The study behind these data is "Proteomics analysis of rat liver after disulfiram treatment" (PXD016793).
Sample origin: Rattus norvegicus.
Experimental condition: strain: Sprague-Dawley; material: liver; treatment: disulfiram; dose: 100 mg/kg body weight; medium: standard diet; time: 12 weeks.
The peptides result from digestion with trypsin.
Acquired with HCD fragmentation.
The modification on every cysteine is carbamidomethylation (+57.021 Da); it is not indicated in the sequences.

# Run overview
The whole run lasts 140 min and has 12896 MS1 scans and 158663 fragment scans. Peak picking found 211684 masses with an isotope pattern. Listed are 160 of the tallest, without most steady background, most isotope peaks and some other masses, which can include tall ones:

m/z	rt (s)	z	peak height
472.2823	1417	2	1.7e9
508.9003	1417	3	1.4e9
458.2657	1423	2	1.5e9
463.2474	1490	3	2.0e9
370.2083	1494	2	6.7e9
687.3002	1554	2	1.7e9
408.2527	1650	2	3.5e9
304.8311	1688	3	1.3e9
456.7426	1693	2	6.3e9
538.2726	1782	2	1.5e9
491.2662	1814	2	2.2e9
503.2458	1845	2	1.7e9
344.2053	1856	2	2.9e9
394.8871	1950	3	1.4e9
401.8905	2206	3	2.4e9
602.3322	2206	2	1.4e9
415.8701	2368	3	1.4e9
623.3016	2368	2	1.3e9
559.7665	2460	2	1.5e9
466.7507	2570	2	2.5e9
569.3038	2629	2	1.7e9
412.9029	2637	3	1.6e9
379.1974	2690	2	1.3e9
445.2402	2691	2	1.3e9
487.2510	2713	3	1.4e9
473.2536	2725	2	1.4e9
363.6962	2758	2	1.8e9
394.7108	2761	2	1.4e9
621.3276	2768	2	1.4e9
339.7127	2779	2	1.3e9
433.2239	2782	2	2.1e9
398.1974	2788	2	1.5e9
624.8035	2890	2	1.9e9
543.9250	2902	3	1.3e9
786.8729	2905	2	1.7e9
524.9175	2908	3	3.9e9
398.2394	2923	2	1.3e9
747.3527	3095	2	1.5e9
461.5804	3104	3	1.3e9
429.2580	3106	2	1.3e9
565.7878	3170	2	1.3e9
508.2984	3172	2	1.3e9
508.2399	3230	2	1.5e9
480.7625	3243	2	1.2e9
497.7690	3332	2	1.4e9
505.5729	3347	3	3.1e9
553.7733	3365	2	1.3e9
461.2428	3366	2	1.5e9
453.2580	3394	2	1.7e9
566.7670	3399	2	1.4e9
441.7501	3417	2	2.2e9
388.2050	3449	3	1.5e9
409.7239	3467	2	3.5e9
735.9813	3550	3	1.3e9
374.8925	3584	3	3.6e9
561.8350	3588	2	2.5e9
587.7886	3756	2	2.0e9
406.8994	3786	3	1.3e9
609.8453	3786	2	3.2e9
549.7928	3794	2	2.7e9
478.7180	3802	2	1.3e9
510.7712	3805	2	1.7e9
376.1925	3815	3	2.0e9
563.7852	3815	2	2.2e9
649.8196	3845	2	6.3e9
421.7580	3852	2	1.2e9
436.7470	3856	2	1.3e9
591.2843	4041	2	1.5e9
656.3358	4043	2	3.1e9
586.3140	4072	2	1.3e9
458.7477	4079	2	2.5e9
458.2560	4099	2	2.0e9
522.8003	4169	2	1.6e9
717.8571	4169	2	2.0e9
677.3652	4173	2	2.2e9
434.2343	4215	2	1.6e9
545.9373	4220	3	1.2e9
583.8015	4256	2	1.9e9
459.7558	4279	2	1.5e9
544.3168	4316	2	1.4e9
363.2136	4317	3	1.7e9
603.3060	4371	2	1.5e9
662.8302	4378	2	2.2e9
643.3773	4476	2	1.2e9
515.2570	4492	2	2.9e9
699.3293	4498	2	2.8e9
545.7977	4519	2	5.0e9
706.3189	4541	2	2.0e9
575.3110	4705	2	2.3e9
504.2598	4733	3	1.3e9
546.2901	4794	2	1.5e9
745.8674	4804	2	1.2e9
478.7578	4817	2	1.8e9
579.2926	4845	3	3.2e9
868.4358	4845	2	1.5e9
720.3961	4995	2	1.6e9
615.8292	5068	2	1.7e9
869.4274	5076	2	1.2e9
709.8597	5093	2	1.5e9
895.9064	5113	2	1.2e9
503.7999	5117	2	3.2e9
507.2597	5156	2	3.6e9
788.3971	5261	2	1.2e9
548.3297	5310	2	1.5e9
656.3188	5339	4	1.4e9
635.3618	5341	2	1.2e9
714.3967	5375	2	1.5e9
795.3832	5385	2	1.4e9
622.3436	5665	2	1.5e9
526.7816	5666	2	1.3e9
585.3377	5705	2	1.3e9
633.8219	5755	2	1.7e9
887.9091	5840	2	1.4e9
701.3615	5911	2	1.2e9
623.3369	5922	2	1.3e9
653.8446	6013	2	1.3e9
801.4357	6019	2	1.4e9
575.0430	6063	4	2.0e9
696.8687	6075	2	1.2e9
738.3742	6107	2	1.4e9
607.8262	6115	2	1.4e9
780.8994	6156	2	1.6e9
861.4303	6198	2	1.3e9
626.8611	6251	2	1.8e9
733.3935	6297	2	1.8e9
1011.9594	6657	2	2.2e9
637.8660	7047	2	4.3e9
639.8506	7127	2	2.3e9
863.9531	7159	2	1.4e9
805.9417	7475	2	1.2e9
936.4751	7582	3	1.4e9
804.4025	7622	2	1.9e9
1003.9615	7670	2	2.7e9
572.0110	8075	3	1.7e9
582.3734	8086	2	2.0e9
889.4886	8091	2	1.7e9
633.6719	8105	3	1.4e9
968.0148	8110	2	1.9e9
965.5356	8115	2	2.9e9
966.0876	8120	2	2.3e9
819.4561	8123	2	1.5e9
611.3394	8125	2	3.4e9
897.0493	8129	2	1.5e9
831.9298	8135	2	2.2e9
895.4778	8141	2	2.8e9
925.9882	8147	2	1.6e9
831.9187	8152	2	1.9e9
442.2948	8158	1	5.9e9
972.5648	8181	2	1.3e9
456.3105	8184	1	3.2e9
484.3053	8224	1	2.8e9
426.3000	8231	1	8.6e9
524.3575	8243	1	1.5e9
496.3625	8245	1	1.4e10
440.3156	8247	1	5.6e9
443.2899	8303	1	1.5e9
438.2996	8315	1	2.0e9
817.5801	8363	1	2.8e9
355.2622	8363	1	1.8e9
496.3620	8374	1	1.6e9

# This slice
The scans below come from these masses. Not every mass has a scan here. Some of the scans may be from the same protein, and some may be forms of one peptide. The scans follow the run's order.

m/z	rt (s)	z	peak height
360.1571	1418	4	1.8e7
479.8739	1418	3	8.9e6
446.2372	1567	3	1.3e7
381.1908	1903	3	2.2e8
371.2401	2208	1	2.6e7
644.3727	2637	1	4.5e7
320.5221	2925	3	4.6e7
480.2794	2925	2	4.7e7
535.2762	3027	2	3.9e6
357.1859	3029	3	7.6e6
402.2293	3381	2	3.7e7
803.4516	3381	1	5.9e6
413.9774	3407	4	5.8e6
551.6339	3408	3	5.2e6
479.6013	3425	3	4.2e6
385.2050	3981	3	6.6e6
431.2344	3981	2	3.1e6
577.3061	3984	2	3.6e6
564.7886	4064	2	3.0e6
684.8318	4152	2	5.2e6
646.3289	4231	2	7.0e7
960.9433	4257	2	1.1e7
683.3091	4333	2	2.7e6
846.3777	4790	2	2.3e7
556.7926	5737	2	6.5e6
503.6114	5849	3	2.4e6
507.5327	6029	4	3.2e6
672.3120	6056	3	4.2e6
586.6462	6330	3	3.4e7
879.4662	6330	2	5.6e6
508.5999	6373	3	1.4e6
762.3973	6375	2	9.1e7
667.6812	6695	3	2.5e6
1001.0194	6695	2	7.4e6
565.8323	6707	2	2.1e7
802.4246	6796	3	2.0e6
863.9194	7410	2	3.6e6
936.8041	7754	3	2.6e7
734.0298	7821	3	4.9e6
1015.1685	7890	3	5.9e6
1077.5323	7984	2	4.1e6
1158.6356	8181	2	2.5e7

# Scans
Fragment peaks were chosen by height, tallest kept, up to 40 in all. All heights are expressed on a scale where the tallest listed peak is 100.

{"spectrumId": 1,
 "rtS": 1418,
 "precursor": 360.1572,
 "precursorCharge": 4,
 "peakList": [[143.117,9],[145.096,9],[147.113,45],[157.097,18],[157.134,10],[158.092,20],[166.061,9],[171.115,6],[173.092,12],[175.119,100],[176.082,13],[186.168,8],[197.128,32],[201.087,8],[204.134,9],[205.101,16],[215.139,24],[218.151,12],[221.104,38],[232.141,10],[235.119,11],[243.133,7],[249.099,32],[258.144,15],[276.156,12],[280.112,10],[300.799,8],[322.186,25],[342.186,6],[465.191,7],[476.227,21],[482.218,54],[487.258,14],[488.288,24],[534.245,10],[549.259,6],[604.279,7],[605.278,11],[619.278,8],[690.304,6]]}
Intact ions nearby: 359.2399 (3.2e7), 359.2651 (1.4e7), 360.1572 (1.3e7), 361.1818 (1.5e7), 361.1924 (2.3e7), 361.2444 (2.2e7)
Explained peaks: 175.12 is y1; 322.19 is y2; 482.22 is y3; 619.28 is y4; 690.30 is y5; 158.09 is y1-NH3; 465.19 is y3-NH3; 249.10 is b2-H2O
Leading candidate: EHQDHTAHCFR [very high, 99%]

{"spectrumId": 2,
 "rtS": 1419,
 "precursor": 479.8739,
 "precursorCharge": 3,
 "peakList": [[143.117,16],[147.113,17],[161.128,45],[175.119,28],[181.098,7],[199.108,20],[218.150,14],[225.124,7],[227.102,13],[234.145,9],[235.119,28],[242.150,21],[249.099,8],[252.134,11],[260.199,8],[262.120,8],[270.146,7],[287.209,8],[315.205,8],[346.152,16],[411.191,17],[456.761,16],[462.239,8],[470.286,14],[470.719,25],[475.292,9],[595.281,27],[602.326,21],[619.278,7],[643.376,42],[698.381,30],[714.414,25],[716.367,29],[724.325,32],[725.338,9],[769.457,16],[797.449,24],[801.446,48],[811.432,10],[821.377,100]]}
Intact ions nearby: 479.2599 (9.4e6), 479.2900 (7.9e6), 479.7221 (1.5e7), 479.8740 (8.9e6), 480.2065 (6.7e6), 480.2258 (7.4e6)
Explained peaks: 175.12 is y1; 619.28 is y4; 249.10 is b2-H2O
Leading candidate: EHQDHTAHCFR [low, 60%]; alternatively something else [low, 40%]

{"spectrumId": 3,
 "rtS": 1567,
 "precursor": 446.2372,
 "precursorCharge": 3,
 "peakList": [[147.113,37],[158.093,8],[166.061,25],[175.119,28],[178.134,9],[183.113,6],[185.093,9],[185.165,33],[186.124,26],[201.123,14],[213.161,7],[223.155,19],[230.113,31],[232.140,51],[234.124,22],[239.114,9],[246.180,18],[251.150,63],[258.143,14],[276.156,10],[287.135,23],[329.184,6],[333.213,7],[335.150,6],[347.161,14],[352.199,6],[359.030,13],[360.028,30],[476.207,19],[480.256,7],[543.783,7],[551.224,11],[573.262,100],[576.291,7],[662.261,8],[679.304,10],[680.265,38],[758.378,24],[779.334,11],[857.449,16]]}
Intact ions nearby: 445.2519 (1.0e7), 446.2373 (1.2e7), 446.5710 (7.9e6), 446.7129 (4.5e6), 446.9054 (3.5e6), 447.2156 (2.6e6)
Explained peaks: 175.12 is y1; 232.14 is y2; 476.21 is y4; 573.26 is y5; 287.14 is y5++; 758.38 is y7; 857.45 is y8; 543.78 is y10++; 251.15 is b2; 352.20 is b3; 480.26 is b4; 158.09 is y1-NH3; 223.16 is a2; 186.12 is internal-GK; 230.11 is internal-TQ; 239.11 is internal-HT; 329.18 is internal-TQV
Leading candidate: LHTQVGKPEDGR [very high, 99%]

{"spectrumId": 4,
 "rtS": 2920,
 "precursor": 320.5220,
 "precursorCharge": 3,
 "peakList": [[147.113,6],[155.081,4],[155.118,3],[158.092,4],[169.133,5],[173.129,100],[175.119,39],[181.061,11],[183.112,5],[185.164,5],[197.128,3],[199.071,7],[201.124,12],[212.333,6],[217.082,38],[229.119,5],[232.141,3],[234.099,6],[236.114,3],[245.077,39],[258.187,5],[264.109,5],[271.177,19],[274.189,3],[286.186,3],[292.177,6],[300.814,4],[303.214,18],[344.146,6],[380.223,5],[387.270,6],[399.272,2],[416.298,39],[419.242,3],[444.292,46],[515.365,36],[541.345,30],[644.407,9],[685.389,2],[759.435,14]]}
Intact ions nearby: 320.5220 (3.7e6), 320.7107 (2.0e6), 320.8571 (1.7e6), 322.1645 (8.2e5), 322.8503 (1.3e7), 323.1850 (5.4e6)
Explained peaks: 175.12 is y1; 303.21 is y2; 416.30 is y3; 515.37 is y4; 258.19 is y4++; 644.41 is y5; 759.44 is y6; 380.22 is y6++; 201.12 is b2; 158.09 is y1-NH3; 286.19 is y2-NH3; 399.27 is y3-NH3; 183.11 is b2-H2O; 173.13 is a2; 217.08 is internal-DE-CO; 229.12 is internal-ID; 245.08 is internal-DE; 344.15 is internal-DEV
Leading candidate: SIDEVIKR [very high, 99%]

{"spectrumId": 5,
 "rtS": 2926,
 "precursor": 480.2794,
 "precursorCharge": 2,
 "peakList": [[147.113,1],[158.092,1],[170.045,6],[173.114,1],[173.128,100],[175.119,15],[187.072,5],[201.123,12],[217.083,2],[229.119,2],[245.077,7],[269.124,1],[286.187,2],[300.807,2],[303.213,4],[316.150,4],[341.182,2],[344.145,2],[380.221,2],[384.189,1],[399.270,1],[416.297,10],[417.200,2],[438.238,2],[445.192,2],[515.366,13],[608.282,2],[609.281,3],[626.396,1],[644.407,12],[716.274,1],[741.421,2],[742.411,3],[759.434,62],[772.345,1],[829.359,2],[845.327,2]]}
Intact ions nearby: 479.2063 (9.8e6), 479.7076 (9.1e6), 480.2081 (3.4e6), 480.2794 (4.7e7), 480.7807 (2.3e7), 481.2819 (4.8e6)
Same neutral mass as scan 4, at another charge and at about the same time. Recurring here: scan 4's b2, y1, y2, y3, y4, y5, y6 and y6++.
Explained peaks: 175.12 is y1; 303.21 is y2; 416.30 is y3; 515.37 is y4; 644.41 is y5; 759.43 is y6; 380.22 is y6++; 201.12 is b2; 316.15 is b3; 445.19 is b4; 158.09 is y1-NH3; 286.19 is y2-NH3; 399.27 is y3-NH3; 626.40 is y5-H2O; 741.42 is y6-H2O; 742.41 is y6-NH3; 173.13 is a2; 417.20 is a4; 217.08 is internal-DE-CO; 229.12 is internal-ID; 245.08 is internal-DE; 344.15 is internal-DEV
Leading candidate: SIDEVIKR [very high, 99%]

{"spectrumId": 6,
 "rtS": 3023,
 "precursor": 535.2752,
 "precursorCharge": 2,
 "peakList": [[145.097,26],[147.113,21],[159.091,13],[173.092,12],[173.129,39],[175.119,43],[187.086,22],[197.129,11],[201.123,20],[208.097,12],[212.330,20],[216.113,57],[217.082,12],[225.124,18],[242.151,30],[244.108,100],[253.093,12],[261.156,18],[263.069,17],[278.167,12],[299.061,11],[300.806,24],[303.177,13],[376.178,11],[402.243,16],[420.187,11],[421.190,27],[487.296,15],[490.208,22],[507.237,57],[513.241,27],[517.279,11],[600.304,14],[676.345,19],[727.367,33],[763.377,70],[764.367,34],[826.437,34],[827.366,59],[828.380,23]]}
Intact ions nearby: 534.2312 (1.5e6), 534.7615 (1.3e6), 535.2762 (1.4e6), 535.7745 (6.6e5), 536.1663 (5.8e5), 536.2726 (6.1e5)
Explained peaks: 147.11 is y1; 261.16 is y2; 376.18 is y3; 513.24 is y4; 727.37 is y6; 826.44 is y7; 244.11 is b2; 216.11 is a2; 159.09 is imm. W
Leading candidate: GWVTIHDNK [very high, 99%]

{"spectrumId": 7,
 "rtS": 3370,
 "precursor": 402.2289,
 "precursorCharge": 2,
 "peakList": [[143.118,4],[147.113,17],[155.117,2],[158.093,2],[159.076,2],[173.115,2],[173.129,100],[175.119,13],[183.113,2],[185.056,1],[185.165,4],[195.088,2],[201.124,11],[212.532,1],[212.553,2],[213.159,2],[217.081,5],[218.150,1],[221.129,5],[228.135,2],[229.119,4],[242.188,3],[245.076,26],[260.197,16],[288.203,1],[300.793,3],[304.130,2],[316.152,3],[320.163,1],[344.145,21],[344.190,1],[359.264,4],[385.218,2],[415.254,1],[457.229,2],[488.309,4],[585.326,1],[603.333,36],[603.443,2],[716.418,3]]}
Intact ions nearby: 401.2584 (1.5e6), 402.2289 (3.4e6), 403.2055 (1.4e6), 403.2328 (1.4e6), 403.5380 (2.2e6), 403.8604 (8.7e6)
Compared with scan 4, this peptide measures about 156.10 Da lighter. The peaks in common include scan 4's b2. Shifted by that mass: scan 4's y2 to 147.11 (y1 here), y3 to 260.20 (y2 here), y4 to 359.26 (y3 here), y5 to 488.31 (y4 here), y6 to 603.33 (y5 here).
Explained peaks: 147.11 is y1; 260.20 is y2; 359.26 is y3; 488.31 is y4; 603.33 is y5; 716.42 is y6; 201.12 is b2; 316.15 is b3; 242.19 is y2-H2O; 585.33 is y5-H2O; 183.11 is b2-H2O; 173.13 is a2; 185.17 is internal-VI-CO; 213.16 is internal-VI; 217.08 is internal-DE-CO; 229.12 is internal-ID; 245.08 is internal-DE; 344.15 is internal-DEV; 457.23 is internal-IDEV
Leading candidate: SIDEVIK [very high, 99%]

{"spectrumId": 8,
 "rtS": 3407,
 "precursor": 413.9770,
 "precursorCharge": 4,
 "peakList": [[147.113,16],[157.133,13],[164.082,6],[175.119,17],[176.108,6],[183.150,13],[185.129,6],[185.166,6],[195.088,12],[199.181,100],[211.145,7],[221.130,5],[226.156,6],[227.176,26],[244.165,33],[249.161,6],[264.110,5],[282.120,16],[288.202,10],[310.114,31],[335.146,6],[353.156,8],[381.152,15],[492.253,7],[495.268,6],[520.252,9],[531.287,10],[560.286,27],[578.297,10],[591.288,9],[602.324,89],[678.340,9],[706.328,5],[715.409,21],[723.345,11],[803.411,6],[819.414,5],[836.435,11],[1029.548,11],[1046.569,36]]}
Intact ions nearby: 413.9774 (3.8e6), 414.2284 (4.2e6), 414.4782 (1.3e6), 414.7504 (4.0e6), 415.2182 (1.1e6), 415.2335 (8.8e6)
Explained peaks: 147.11 is y1; 244.17 is y2; 495.27 is y4; 723.35 is y6; 836.44 is y7; 1046.57 is y9; 678.34 is y12++; 227.18 is b2; 226.16 is y2-H2O; 706.33 is y6-NH3; 819.41 is y7-NH3; 1029.55 is y9-NH3; 199.18 is a2; 157.13 is internal-LA-CO; 183.15 is internal-PI-CO; 185.13 is internal-LA; 195.09 is internal-GH; 211.15 is internal-PI; 310.11 is internal-N[Deamidated]GH; 381.15 is internal-AN[Deamidated]GH
Leading candidate: LLAN[Deamidated]GHPILNNNHPK [high, 95%]

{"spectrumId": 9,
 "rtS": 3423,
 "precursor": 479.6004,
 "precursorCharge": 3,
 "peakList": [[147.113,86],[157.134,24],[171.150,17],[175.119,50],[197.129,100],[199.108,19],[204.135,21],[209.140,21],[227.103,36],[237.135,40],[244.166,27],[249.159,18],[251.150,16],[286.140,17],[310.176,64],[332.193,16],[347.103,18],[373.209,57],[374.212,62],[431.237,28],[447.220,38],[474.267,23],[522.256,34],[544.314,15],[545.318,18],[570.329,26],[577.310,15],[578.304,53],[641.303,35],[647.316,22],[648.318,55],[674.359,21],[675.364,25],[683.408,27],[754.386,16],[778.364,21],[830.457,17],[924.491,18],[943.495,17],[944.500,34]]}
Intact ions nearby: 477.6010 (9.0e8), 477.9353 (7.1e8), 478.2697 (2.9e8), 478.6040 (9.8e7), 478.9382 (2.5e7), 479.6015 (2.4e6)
Explained peaks: 147.11 is y1; 204.14 is y2; 332.19 is y4; 447.22 is y5; 641.30 is y7; 754.39 is y8; 924.49 is y10; 570.33 is b6; 683.41 is b7; 199.11 is b4-NH3++; 286.14 is internal-GEV
Leading candidate: KGEVVGLLGHN[Deamidated]GAGK [very high, 99%]

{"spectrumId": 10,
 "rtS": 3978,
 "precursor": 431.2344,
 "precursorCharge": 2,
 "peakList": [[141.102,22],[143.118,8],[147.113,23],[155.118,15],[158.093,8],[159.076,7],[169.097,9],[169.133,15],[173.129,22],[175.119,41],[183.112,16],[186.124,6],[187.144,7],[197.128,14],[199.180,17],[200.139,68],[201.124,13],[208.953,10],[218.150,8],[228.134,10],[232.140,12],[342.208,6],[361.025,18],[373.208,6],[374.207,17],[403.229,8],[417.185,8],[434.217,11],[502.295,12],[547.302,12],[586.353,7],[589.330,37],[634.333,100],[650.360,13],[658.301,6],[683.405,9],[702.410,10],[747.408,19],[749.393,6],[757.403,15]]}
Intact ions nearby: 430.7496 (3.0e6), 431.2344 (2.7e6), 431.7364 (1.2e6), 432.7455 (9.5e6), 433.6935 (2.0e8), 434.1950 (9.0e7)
Explained peaks: 175.12 is y1; 434.22 is y3; 547.30 is y4; 634.33 is y5; 747.41 is y6; 374.21 is y6++; 228.13 is b2; 158.09 is y1-NH3; 417.19 is y3-NH3; 200.14 is a2; 173.13 is internal-IS-CO; 183.11 is internal-IS-H2O; 201.12 is internal-IS
Leading candidate: NISLCVR [very high, 99%]

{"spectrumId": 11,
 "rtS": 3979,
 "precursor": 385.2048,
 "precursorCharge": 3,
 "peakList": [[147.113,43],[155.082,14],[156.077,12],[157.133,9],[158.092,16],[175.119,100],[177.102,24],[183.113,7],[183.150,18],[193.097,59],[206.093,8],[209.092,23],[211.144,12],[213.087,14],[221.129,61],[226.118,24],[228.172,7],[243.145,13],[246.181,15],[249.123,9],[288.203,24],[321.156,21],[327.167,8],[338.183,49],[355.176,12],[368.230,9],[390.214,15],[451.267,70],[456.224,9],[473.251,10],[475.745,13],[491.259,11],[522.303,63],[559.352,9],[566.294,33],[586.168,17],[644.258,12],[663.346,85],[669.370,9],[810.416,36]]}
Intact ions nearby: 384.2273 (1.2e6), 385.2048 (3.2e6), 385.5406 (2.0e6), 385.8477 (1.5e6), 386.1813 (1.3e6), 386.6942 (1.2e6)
Explained peaks: 175.12 is y1; 338.18 is y2; 451.27 is y3; 566.29 is y4; 663.35 is y5; 810.42 is y6; 491.26 is b4; 158.09 is y1-NH3; 321.16 is y2-NH3; 327.17 is b3-NH3; 473.25 is b4-H2O; 213.09 is internal-PD; 243.15 is internal-NK; 390.21 is internal-NKF
Leading candidate: TNKFPDLYR [very high, 99%]

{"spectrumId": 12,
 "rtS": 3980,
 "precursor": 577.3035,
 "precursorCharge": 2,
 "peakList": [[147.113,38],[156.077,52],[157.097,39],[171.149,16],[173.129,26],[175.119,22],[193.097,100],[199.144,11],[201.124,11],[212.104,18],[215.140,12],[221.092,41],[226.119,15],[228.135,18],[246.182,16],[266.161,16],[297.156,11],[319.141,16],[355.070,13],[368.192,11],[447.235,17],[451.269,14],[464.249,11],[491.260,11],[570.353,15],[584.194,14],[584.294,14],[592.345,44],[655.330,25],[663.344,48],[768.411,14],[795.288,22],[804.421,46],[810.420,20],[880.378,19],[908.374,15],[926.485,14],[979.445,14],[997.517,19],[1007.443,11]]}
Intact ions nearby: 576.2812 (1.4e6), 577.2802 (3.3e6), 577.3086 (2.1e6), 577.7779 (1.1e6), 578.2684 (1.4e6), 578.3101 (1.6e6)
Same neutral mass as scan 11, in a different charge state and at about the same time. Recurring here: scan 11's b4, y1, y3, y5 and y6.
Explained peaks: 175.12 is y1; 451.27 is y3; 663.34 is y5; 810.42 is y6; 491.26 is b4
Leading candidate: TNKFPDLYR [high, 90%]

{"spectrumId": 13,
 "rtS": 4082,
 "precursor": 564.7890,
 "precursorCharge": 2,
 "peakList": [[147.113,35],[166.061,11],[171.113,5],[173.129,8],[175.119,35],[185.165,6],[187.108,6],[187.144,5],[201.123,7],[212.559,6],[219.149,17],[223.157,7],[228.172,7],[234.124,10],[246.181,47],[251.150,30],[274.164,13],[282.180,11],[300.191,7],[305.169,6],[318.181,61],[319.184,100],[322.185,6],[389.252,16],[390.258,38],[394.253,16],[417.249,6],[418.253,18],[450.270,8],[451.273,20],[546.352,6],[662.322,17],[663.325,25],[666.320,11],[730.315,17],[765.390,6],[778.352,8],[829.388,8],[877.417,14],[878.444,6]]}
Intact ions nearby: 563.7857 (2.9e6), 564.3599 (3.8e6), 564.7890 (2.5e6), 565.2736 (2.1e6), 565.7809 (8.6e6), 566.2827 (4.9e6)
Explained peaks: 175.12 is y1; 730.32 is y6; 829.39 is y7; 187.11 is b2; 300.19 is b3; 666.32 is y6-CH4SO; 765.39 is y7-CH4SO; 282.18 is b3-H2O
Leading candidate: VSLVSYM[Oxidation]TGR [high, 90%]

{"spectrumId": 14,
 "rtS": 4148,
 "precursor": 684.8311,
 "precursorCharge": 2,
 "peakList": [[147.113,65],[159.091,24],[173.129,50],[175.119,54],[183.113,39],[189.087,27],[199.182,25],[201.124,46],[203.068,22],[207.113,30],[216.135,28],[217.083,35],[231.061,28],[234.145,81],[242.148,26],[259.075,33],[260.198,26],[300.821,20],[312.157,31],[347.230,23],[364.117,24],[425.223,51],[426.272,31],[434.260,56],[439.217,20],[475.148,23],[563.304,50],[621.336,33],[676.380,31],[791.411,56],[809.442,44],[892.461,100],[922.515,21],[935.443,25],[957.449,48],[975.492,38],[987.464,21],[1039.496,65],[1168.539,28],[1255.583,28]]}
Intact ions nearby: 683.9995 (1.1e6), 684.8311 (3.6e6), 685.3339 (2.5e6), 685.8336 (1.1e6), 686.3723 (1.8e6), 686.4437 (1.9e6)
Explained peaks: 147.11 is y1; 234.15 is y2; 347.23 is y3; 434.26 is y4; 563.30 is y5; 791.41 is y7; 892.46 is y8; 1039.50 is y9; 1168.54 is y10; 1255.58 is y11; 201.12 is b2; 216.14 is y2-H2O; 975.49 is y9-CH4SO; 183.11 is b2-H2O; 312.16 is b3-H2O; 173.13 is a2; 189.09 is internal-SE-CO; 217.08 is internal-SE; 364.12 is internal-SEM[Oxidation]
Leading candidate: LSEM[Oxidation]TDLESISK [very high, 99%]

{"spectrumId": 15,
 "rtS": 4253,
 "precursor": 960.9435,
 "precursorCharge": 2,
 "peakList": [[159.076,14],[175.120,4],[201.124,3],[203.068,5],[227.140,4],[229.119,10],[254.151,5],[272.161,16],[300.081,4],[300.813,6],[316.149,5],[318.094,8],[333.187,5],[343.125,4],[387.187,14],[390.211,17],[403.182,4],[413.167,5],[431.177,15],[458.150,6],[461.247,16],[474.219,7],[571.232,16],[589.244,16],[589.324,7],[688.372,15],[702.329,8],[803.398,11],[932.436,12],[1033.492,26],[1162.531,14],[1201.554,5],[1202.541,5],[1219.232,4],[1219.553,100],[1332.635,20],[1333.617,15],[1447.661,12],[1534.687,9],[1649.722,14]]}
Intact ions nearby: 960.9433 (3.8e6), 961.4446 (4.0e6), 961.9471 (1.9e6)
Explained peaks: 175.12 is y1; 333.19 is y3; 390.21 is y4; 461.25 is y5; 688.37 is y7; 803.40 is y8; 932.44 is y9; 1033.49 is y10; 1162.53 is y11; 1219.55 is y12; 1332.64 is y13; 1447.66 is y14; 1534.69 is y15; 1649.72 is y16; 159.08 is b2; 272.16 is b3; 387.19 is b4; 474.22 is b5; 589.24 is b6; 702.33 is b7; 1201.55 is y12-H2O; 254.15 is b3-H2O; 571.23 is b6-H2O; 201.12 is internal-ID-CO; 203.07 is internal-DS; 229.12 is internal-ID; 300.08 is internal-DSD-H2O; 316.15 is internal-IDS; 318.09 is internal-DSD; 431.18 is internal-IDSD
Leading candidate: SAIDSDIGETEDVQAGGTR [very high, 99%]

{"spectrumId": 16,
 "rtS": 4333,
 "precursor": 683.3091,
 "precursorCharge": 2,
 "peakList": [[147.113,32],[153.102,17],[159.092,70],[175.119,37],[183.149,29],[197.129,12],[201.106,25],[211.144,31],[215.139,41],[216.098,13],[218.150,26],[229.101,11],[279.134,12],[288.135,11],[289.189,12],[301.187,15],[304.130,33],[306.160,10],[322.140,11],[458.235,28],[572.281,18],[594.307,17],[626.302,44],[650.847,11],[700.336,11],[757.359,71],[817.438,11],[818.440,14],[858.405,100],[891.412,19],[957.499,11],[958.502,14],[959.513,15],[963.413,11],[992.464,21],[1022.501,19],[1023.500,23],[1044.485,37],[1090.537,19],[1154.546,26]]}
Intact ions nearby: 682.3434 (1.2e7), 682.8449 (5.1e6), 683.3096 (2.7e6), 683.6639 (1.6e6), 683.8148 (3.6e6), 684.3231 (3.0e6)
Explained peaks: 175.12 is y1; 458.24 is y4; 572.28 is y5; 700.34 is y6; 757.36 is y7; 858.41 is y8; 1044.49 is y9; 322.14 is b3; 304.13 is b3-H2O; 288.14 is internal-WT; 159.09 is imm. W
Leading candidate: SSFWTGQNPADR [high, 90%]

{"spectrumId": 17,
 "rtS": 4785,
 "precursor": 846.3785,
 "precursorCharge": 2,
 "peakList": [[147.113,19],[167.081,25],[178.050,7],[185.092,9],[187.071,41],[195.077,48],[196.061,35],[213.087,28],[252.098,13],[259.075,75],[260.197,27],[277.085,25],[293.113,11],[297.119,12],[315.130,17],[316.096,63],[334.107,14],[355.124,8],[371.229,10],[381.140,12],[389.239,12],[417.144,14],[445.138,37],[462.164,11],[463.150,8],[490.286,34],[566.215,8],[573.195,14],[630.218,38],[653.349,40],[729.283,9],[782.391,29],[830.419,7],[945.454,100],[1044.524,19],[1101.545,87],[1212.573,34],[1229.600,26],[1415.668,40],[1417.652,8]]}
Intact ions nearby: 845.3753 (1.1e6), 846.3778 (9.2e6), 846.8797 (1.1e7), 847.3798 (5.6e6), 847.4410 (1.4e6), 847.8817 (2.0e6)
Explained peaks: 147.11 is y1; 260.20 is y2; 389.24 is y3; 490.29 is y4; 653.35 is y5; 782.39 is y6; 945.45 is y7; 1044.52 is y8; 1101.55 is y9; 1229.60 is y10; 1415.67 is y12; 277.09 is b2; 334.11 is b3; 463.15 is b4; 371.23 is y3-H2O; 1212.57 is y10-NH3; 213.09 is b2-CH4SO; 259.08 is b2-H2O; 316.10 is b3-H2O; 445.14 is b4-H2O; 573.20 is b5-H2O; 630.22 is b6-H2O; 729.28 is b7-H2O; 187.07 is internal-GE; 293.11 is internal-YE; 297.12 is internal-GEQ-H2O; 315.13 is internal-GEQ; 462.16 is internal-M[Oxidation]GEQ
Leading candidate: EM[Oxidation]GEQGVYEYTELK [very high, 99%]

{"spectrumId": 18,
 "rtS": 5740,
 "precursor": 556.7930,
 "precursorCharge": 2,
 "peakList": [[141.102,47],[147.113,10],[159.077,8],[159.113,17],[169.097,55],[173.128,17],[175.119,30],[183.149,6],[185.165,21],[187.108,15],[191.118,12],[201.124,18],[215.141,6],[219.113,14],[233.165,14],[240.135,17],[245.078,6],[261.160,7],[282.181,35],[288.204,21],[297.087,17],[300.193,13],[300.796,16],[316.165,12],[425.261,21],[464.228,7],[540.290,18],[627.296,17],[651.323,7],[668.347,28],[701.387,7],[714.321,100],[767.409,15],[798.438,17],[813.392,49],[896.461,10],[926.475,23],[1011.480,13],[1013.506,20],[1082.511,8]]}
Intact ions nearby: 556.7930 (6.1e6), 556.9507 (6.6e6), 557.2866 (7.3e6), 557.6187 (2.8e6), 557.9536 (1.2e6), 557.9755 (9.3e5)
Compared with scan 13, the neutral mass is about 15.99 Da lighter. The peaks in common include that scan's b2, b3 and y1. Shifted by that mass: that scan's y6 to 714.32, y7 to 813.39.
Explained peaks: 175.12 is y1; 464.23 is y4; 627.30 is y5; 714.32 is y6; 813.39 is y7; 926.48 is y8; 1013.51 is y9; 187.11 is b2; 300.19 is b3; 316.17 is y3-NH3; 169.10 is b2-H2O; 282.18 is b3-H2O; 159.11 is a2; 159.08 is internal-TG; 173.13 is internal-SL-CO; 201.12 is internal-SL
Leading candidate: VSLVSYMTGR [very high, 99%]
Likely co-fragmented peptide: APAFLSADEVQDHLR (3+, m/z 556.95): 240.14 is b3; 288.20 is y2; 425.26 is y3; 540.29 is y4; 668.35 is y5; 896.46 is y7; 1011.48 is y8

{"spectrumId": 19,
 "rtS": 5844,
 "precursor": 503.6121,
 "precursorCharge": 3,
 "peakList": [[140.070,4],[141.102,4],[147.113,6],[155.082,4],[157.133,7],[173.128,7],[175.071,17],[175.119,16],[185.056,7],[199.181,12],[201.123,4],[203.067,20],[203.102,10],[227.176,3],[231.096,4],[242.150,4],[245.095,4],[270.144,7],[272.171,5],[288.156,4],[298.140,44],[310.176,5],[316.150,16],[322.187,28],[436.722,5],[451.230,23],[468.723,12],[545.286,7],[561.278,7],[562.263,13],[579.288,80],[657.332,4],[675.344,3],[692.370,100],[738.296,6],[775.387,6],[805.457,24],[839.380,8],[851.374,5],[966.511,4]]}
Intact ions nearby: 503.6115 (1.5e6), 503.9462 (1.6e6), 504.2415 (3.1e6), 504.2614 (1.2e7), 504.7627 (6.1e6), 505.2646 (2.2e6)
Explained peaks: 147.11 is y1; 310.18 is y2; 966.51 is y8; 231.10 is b2; 203.10 is a2
Leading candidate: TEALKDLTLDVYK [high, 90%]
Likely co-fragmented peptide: DSLLQEFR (2+, m/z 504.26): 175.12 is y1; 203.07 is b2; 316.15 is b3; 322.19 is y2; 451.23 is y3; 579.29 is y4; 692.37 is y5; 805.46 is y6

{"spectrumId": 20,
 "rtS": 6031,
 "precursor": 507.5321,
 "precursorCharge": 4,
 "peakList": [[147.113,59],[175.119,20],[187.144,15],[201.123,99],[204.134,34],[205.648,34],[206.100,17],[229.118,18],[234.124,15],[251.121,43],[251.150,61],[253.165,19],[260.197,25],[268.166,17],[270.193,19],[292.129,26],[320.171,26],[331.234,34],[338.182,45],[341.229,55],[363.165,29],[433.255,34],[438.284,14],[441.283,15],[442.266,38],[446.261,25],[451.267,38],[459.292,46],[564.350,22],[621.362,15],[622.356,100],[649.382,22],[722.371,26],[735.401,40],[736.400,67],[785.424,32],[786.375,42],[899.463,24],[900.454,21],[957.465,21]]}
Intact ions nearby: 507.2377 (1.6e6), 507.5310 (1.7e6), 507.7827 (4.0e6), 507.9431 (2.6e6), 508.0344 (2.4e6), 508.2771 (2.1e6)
Explained peaks: 147.11 is y1; 204.13 is y2; 270.19 is b2; 341.23 is b3; 438.28 is b4; 268.17 is b5++; 649.38 is b6; 253.17 is b2-NH3
Leading candidate: LRAPPNATLEHFYLTVGK [high, 90%]

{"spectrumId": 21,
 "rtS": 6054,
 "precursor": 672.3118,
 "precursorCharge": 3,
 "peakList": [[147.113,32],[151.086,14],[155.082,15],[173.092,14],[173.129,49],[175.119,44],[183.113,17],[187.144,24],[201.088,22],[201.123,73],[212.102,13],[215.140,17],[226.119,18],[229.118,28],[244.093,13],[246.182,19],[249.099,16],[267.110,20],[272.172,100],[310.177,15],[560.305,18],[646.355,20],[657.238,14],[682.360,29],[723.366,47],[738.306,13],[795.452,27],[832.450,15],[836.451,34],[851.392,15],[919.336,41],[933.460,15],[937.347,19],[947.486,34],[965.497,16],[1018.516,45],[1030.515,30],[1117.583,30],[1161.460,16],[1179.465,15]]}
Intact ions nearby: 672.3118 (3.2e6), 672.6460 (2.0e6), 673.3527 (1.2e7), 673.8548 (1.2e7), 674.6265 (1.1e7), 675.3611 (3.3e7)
Explained peaks: 147.11 is y1; 246.18 is y2; 560.31 is y5; 723.37 is y6; 836.45 is y7; 965.50 is y8; 937.35 is b7; 1179.47 is b9; 947.49 is y8-H2O; 657.24 is b5-H2O; 919.34 is b7-H2O; 1161.46 is b9-H2O
Leading candidate: EDCNRFDLELYNEAVK [high, 90%]

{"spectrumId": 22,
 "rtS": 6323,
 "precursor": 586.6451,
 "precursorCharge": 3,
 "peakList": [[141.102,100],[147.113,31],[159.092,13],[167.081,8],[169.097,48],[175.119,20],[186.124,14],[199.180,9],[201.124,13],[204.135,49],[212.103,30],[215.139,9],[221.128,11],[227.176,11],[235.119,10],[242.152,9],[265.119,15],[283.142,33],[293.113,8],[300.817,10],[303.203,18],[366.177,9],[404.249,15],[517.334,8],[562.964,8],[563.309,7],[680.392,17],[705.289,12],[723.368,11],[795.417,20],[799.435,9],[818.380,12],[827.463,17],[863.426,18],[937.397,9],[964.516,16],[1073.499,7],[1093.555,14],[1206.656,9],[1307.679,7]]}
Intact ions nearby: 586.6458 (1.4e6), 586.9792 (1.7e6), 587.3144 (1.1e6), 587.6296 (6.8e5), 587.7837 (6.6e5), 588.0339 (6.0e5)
Relative to scan 20, this peptide measures about 269.19 Da lighter. Shared peaks include scan 20's y1 and y2. Moved by the same mass: scan 20's b4 to 169.10 (b2 here).
Explained peaks: 147.11 is y1; 204.14 is y2; 303.20 is y3; 404.25 is y4; 517.33 is y5; 680.39 is y6; 827.46 is y7; 964.52 is y8; 1093.56 is y9; 1206.66 is y10; 1307.68 is y11; 795.42 is y14++; 562.96 is y15+++; 169.10 is b2; 186.12 is y2-H2O; 141.10 is a2; 201.12 is internal-TV; 212.10 is internal-PN; 215.14 is internal-TL; 283.14 is internal-PNA
Leading candidate: APPNATLEHFYLTVGK [very high, 99%]

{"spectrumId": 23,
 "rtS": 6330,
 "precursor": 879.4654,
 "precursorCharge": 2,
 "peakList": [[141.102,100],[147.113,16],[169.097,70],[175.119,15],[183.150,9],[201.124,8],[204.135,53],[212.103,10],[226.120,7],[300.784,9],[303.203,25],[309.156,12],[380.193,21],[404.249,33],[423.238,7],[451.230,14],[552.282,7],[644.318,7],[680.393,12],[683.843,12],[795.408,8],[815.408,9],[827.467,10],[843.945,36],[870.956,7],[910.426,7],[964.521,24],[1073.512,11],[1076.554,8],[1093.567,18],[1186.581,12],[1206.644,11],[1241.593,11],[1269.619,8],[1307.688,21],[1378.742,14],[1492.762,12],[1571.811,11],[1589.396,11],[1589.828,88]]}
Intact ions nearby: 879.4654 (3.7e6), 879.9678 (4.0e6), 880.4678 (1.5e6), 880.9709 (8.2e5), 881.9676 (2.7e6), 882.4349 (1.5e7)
Same neutral mass as scan 22, in a different charge state and at about the same time. Shared peaks include scan 22's y4, y6, y7, y8, y9, y10, y11 and y14++.
Explained peaks: 147.11 is y1; 204.14 is y2; 303.20 is y3; 404.25 is y4; 680.39 is y6; 827.47 is y7; 964.52 is y8; 1093.57 is y9; 1206.64 is y10; 1307.69 is y11; 1378.74 is y12; 1492.76 is y13; 1589.83 is y14; 795.41 is y14++; 843.95 is y15++; 169.10 is b2; 380.19 is b4; 451.23 is b5; 552.28 is b6; 1241.59 is b11; 1076.55 is y9-NH3; 1571.81 is y14-H2O; 141.10 is a2; 423.24 is a5; 870.96 is prec-NH3++; 201.12 is internal-TV; 212.10 is internal-PN; 309.16 is internal-PPN
Leading candidate: APPNATLEHFYLTVGK [very high, 99%]

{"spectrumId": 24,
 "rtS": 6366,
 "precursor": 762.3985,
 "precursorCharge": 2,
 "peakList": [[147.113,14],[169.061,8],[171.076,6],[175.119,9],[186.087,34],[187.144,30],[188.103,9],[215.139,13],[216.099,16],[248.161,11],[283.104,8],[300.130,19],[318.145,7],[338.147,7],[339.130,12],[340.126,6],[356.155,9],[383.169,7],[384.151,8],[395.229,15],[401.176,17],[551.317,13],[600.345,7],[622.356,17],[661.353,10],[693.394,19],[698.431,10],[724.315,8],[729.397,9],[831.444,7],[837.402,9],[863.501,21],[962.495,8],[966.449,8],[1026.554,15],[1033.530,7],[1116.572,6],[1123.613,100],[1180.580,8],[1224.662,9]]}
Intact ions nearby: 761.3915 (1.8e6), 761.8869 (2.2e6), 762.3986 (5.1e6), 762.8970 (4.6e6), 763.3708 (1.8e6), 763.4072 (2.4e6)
Explained peaks: 147.11 is y1; 248.16 is y2; 395.23 is y3; 551.32 is y5; 622.36 is y6; 693.39 is y7; 863.50 is y9; 1026.55 is y10; 1123.61 is y11; 1224.66 is y12; 186.09 is b2; 300.13 is b3; 401.18 is b4; 169.06 is b2-NH3; 283.10 is b3-NH3; 383.17 is b4-H2O; 384.15 is b4-NH3; 188.10 is internal-NT-CO; 216.10 is internal-NT; 318.15 is internal-PYG
Leading candidate: ANNTPYGLAAGVFTK [very high, 99%]

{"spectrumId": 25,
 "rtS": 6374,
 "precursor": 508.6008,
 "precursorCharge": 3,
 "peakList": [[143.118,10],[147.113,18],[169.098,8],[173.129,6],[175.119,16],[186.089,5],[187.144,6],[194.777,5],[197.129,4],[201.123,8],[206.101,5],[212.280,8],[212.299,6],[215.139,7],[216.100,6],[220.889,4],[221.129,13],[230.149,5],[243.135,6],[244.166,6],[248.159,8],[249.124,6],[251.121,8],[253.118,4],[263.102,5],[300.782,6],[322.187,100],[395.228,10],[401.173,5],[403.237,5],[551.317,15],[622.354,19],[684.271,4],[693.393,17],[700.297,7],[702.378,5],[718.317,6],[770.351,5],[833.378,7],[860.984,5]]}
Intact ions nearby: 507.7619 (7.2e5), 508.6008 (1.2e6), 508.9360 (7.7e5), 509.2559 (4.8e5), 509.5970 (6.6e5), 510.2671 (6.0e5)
Same neutral mass as scan 24, at another charge and at about the same time. The peaks in common include that scan's b2, b4, y1, y2, y3, y5, y6 and y7.
Explained peaks: 147.11 is y1; 248.16 is y2; 395.23 is y3; 551.32 is y5; 622.35 is y6; 693.39 is y7; 186.09 is b2; 401.17 is b4; 718.32 is b7; 230.15 is y2-H2O; 700.30 is b7-H2O
Leading candidate: ANNTPYGLAAGVFTK [very high, 99%]

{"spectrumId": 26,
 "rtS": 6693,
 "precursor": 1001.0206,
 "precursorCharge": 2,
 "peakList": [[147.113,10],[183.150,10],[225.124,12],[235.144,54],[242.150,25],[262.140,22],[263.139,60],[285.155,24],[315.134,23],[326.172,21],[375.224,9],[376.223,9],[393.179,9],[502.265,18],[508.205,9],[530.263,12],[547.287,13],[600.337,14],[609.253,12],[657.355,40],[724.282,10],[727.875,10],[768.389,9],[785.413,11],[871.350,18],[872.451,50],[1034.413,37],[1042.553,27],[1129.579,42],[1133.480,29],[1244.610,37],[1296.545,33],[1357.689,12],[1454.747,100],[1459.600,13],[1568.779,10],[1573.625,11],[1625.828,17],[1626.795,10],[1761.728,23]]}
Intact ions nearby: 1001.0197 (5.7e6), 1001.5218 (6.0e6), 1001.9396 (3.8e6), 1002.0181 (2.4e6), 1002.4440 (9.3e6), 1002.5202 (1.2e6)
Explained peaks: 147.11 is y1; 262.14 is y2; 375.22 is y3; 600.34 is y5; 657.36 is y6; 785.41 is y7; 1042.55 is y10; 1244.61 is y12; 1357.69 is y13; 1454.75 is y14; 727.88 is y14++; 1568.78 is y15; 263.14 is b2; 376.22 is b3; 547.29 is b5; 872.45 is b8; 1129.58 is b11; 768.39 is y7-NH3; 530.26 is b5-NH3; 235.14 is a2; 285.16 is internal-LGN; 326.17 is internal-PLD
Leading candidate: YVLGNPLDSGISQGPQIDK [very high, 99%]
Likely co-fragmented peptide: LQSTNYYVYFDTDMDK (2+, m/z 1001.94): 242.15 is b2; 393.18 is y3; 508.21 is y4; 609.25 is y5; 724.28 is y6; 871.35 is y7; 1034.41 is y8; 1133.48 is y9; 1296.55 is y10; 1459.60 is y11; 1761.73 is y14

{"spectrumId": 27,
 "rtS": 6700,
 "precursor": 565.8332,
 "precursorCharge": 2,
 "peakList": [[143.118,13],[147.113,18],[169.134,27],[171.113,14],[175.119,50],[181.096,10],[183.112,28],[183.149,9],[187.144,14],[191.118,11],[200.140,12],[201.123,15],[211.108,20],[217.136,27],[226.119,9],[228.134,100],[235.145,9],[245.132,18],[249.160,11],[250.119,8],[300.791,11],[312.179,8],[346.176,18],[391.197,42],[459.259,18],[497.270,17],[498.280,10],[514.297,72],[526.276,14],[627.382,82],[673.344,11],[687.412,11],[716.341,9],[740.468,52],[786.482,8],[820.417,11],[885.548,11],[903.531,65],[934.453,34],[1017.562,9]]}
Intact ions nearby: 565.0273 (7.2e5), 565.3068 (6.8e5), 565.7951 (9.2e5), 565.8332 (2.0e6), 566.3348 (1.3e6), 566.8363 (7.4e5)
Explained peaks: 175.12 is y1; 514.30 is y4; 627.38 is y5; 740.47 is y6; 903.53 is y7; 1017.56 is y8; 228.13 is b2; 391.20 is b3; 497.27 is y4-NH3; 211.11 is b2-NH3; 200.14 is a2
Leading candidate: LNYILPLER [very high, 99%]

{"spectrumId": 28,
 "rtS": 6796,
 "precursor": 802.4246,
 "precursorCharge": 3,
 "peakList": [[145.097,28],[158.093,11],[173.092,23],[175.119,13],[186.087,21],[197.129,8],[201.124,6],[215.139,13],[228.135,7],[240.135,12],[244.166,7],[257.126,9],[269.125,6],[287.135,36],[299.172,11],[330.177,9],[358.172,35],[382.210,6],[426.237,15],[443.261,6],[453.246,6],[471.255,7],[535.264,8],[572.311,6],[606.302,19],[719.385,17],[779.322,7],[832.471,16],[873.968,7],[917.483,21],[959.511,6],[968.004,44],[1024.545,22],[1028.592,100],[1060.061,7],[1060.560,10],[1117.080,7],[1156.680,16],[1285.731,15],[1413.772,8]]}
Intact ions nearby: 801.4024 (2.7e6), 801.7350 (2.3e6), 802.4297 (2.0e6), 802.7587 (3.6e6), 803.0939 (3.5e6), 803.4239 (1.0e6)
Explained peaks: 175.12 is y1; 535.26 is y4; 606.30 is y5; 719.39 is y6; 832.47 is y7; 1028.59 is y9; 1156.68 is y10; 1285.73 is y11; 873.97 is y15++; 917.48 is y16++; 968.00 is y17++; 1024.55 is y18++; 1060.06 is y19++; 1117.08 is y20++; 173.09 is b2; 287.14 is b3; 358.17 is b4; 471.26 is b5; 158.09 is y1-NH3; 269.13 is b3-H2O; 453.25 is b5-H2O; 145.10 is a2; 330.18 is a4; 443.26 is a5; 186.09 is internal-AN; 197.13 is internal-PV; 215.14 is internal-LT; 257.13 is internal-ANA; 299.17 is internal-NAL; 1060.56 is y19++ isotope
Leading candidate: TANALTSADFQEKPVIIASCLR [very high, 99%]

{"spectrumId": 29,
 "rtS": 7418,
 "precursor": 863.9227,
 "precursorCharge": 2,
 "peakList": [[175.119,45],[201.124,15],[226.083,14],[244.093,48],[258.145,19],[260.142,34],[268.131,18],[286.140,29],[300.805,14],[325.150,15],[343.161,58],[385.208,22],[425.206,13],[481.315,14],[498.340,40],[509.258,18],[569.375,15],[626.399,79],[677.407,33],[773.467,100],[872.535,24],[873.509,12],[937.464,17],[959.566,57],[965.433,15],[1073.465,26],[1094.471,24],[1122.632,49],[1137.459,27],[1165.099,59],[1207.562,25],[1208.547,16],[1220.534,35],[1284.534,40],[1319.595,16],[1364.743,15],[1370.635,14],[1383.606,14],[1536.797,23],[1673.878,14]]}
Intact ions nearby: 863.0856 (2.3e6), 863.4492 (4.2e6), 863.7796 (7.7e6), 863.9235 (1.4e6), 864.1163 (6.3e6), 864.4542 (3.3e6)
Explained peaks: 937.46 is y8; 286.14 is b3; 268.13 is b3-H2O; 201.12 is a2; 258.15 is a3
Leading candidate: LDGEQFVSLLNEM[Oxidation]SK with an M+1 precursor [very low, 35%]; alternatively something else [moderate, 65%]

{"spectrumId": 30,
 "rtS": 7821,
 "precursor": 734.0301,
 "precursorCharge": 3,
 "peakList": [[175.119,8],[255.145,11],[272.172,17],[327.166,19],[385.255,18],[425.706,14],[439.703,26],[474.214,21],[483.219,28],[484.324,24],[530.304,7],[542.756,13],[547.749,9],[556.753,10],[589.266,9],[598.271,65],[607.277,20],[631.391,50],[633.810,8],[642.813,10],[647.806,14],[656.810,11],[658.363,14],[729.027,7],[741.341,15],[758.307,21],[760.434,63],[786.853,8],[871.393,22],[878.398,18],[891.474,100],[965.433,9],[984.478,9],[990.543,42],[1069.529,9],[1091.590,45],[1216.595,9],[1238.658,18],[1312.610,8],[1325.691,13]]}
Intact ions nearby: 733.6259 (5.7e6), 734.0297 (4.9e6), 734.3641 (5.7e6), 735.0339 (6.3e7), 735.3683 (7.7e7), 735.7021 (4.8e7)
Explained peaks: 1069.53 is y9; 1216.60 is y10; 758.31 is b7; 871.39 is b8; 984.48 is b9
Leading candidate: HYDDAVGIIFSTAYSYHLK [low, 60%]; alternatively something else [low, 40%]

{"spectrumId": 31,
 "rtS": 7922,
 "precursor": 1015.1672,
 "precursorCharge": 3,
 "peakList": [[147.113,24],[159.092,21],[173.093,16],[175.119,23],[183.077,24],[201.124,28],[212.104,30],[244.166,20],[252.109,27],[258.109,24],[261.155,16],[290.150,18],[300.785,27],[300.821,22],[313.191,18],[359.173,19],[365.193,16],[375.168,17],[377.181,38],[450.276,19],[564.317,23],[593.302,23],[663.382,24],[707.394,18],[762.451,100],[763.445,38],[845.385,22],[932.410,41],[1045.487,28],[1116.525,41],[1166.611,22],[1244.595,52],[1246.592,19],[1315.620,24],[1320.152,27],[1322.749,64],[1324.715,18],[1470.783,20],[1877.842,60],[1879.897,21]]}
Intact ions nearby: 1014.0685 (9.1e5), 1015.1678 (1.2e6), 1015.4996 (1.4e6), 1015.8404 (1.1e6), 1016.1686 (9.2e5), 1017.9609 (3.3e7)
Explained peaks: 147.11 is y1; 845.39 is y7; 932.41 is y8; 1045.49 is y9; 1116.53 is y10; 1244.60 is y12; 1315.62 is y13; 1877.84 is y19; 1320.15 is y27++; 258.11 is b3; 1166.61 is b12; 183.08 is b2-H2O; 173.09 is a2
Leading candidate: EAGFPPGVVNVVPGYGSTAGAAISSHMDIDK [high, 90%]

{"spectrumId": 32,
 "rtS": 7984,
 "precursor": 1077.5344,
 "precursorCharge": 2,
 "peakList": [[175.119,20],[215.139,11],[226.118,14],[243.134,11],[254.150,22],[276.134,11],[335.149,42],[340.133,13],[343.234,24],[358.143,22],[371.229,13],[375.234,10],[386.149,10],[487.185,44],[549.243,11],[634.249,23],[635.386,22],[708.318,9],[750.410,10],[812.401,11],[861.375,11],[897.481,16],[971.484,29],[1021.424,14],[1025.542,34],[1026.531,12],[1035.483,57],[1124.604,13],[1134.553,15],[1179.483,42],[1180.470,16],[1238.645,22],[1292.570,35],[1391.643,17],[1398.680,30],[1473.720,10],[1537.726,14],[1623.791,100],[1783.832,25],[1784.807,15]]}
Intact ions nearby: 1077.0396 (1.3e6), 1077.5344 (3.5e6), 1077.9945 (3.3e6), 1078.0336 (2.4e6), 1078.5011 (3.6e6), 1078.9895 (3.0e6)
Explained peaks: 175.12 is y1; 375.23 is y3; 635.39 is y5; 750.41 is y6; 897.48 is y7; 1025.54 is y8; 1124.60 is y9; 1238.65 is y10; 1398.68 is y11; 1623.79 is y13; 812.40 is y13++; 1783.83 is y14; 215.14 is b2; 371.23 is b4; 254.15 is b3-H2O; 343.23 is a4; 226.12 is internal-PQ; 276.13 is internal-QF; 386.15 is internal-CPQ
Leading candidate: LTGVCPQCNVQFDFLTVR [high, 90%]

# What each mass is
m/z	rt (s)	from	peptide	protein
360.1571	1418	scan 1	EHQDHTAHCFR	Abca8a
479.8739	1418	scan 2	EHQDHTAHCFR (uncertain)	Abca8a, if the peptide is right
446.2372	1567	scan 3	LHTQVGKPEDGR	Tmem70
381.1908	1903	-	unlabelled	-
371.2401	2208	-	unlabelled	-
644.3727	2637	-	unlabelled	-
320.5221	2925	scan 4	SIDEVIKR	Aldh1a7
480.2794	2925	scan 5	SIDEVIKR	Aldh1a7
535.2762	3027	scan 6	GWVTIHDNK	Abca8a
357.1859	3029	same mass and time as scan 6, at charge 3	GWVTIHDNK	Abca8a
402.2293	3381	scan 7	SIDEVIK	Aldh1a7
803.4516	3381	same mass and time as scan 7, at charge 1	SIDEVIK	Aldh1a7
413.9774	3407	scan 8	LLAN[Deamidated]GHPILNNNHPK	Cers2
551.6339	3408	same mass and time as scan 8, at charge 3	LLAN[Deamidated]GHPILNNNHPK	Cers2
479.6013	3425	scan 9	KGEVVGLLGHN[Deamidated]GAGK	Abca8a
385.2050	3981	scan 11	TNKFPDLYR	Abca8a
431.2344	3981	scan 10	NISLCVR	Abca8a
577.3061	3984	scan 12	TNKFPDLYR	Abca8a
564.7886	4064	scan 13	VSLVSYM[Oxidation]TGR	Abca8a
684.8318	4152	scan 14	LSEM[Oxidation]TDLESISK	Abca8a
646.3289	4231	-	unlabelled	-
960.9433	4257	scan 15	SAIDSDIGETEDVQAGGTR	Abca8a
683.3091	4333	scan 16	SSFWTGQNPADR	Abca8a
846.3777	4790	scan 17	EM[Oxidation]GEQGVYEYTELK	Aldh1a7
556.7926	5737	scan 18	VSLVSYMTGR	Abca8a
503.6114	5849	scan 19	TEALKDLTLDVYK	Abca8a
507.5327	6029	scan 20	LRAPPNATLEHFYLTVGK	Cers2
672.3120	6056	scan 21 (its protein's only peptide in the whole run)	EDCNRFDLELYNEAVK	Rpa3 (rests on one peptide)
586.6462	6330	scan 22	APPNATLEHFYLTVGK	Cers2
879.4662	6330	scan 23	APPNATLEHFYLTVGK	Cers2
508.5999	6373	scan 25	ANNTPYGLAAGVFTK	Aldh1a7
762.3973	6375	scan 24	ANNTPYGLAAGVFTK	Aldh1a7
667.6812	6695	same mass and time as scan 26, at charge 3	YVLGNPLDSGISQGPQIDK	Aldh1a7
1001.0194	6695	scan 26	YVLGNPLDSGISQGPQIDK	Aldh1a7
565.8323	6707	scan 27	LNYILPLER	Abca8a
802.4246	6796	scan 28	TANALTSADFQEKPVIIASCLR	Abca8a
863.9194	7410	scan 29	LDGEQFVSLLNEM[Oxidation]SK with an M+1 precursor (only a guess)	Abca8a, if the peptide is right
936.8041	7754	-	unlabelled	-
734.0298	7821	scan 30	HYDDAVGIIFSTAYSYHLK (uncertain)	Abca8a, if the peptide is right
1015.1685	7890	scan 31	EAGFPPGVVNVVPGYGSTAGAAISSHMDIDK	Aldh1a7
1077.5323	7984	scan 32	LTGVCPQCNVQFDFLTVR	Abca8a
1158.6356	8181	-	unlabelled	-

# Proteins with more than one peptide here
- Scans 1, 6, 9, 10, 11, 12, 13, 14, 15, 16, 18, 19, 27, 28 and 32: 13 peptides of ATP-binding cassette, subfamily A (ABC1), member 8a (Abca8a, D3ZCF8). These scans cover residues 102-111, 159-169, 446-457, 502-514, 544-582, 750-767, 798-816, 1268-1289 and 1311-1332 of its 1624 residues. Scans 2, 29 and 30 may belong here too.
- Scans 4, 5, 7, 17, 24, 25, 26 and 31: 6 peptides of Aldehyde dehydrogenase, cytosolic 1 (Aldh1a7, P13601). These scans cover residues 211-241, 330-348, 413-435 and 477-490 of its 501 residues.
- Scans 8, 20, 22 and 23: 3 peptides of Ceramide synthase 2 (Cers2, G3V8V4). These scans cover residues 76-93 and 364-378 of its 380 residues.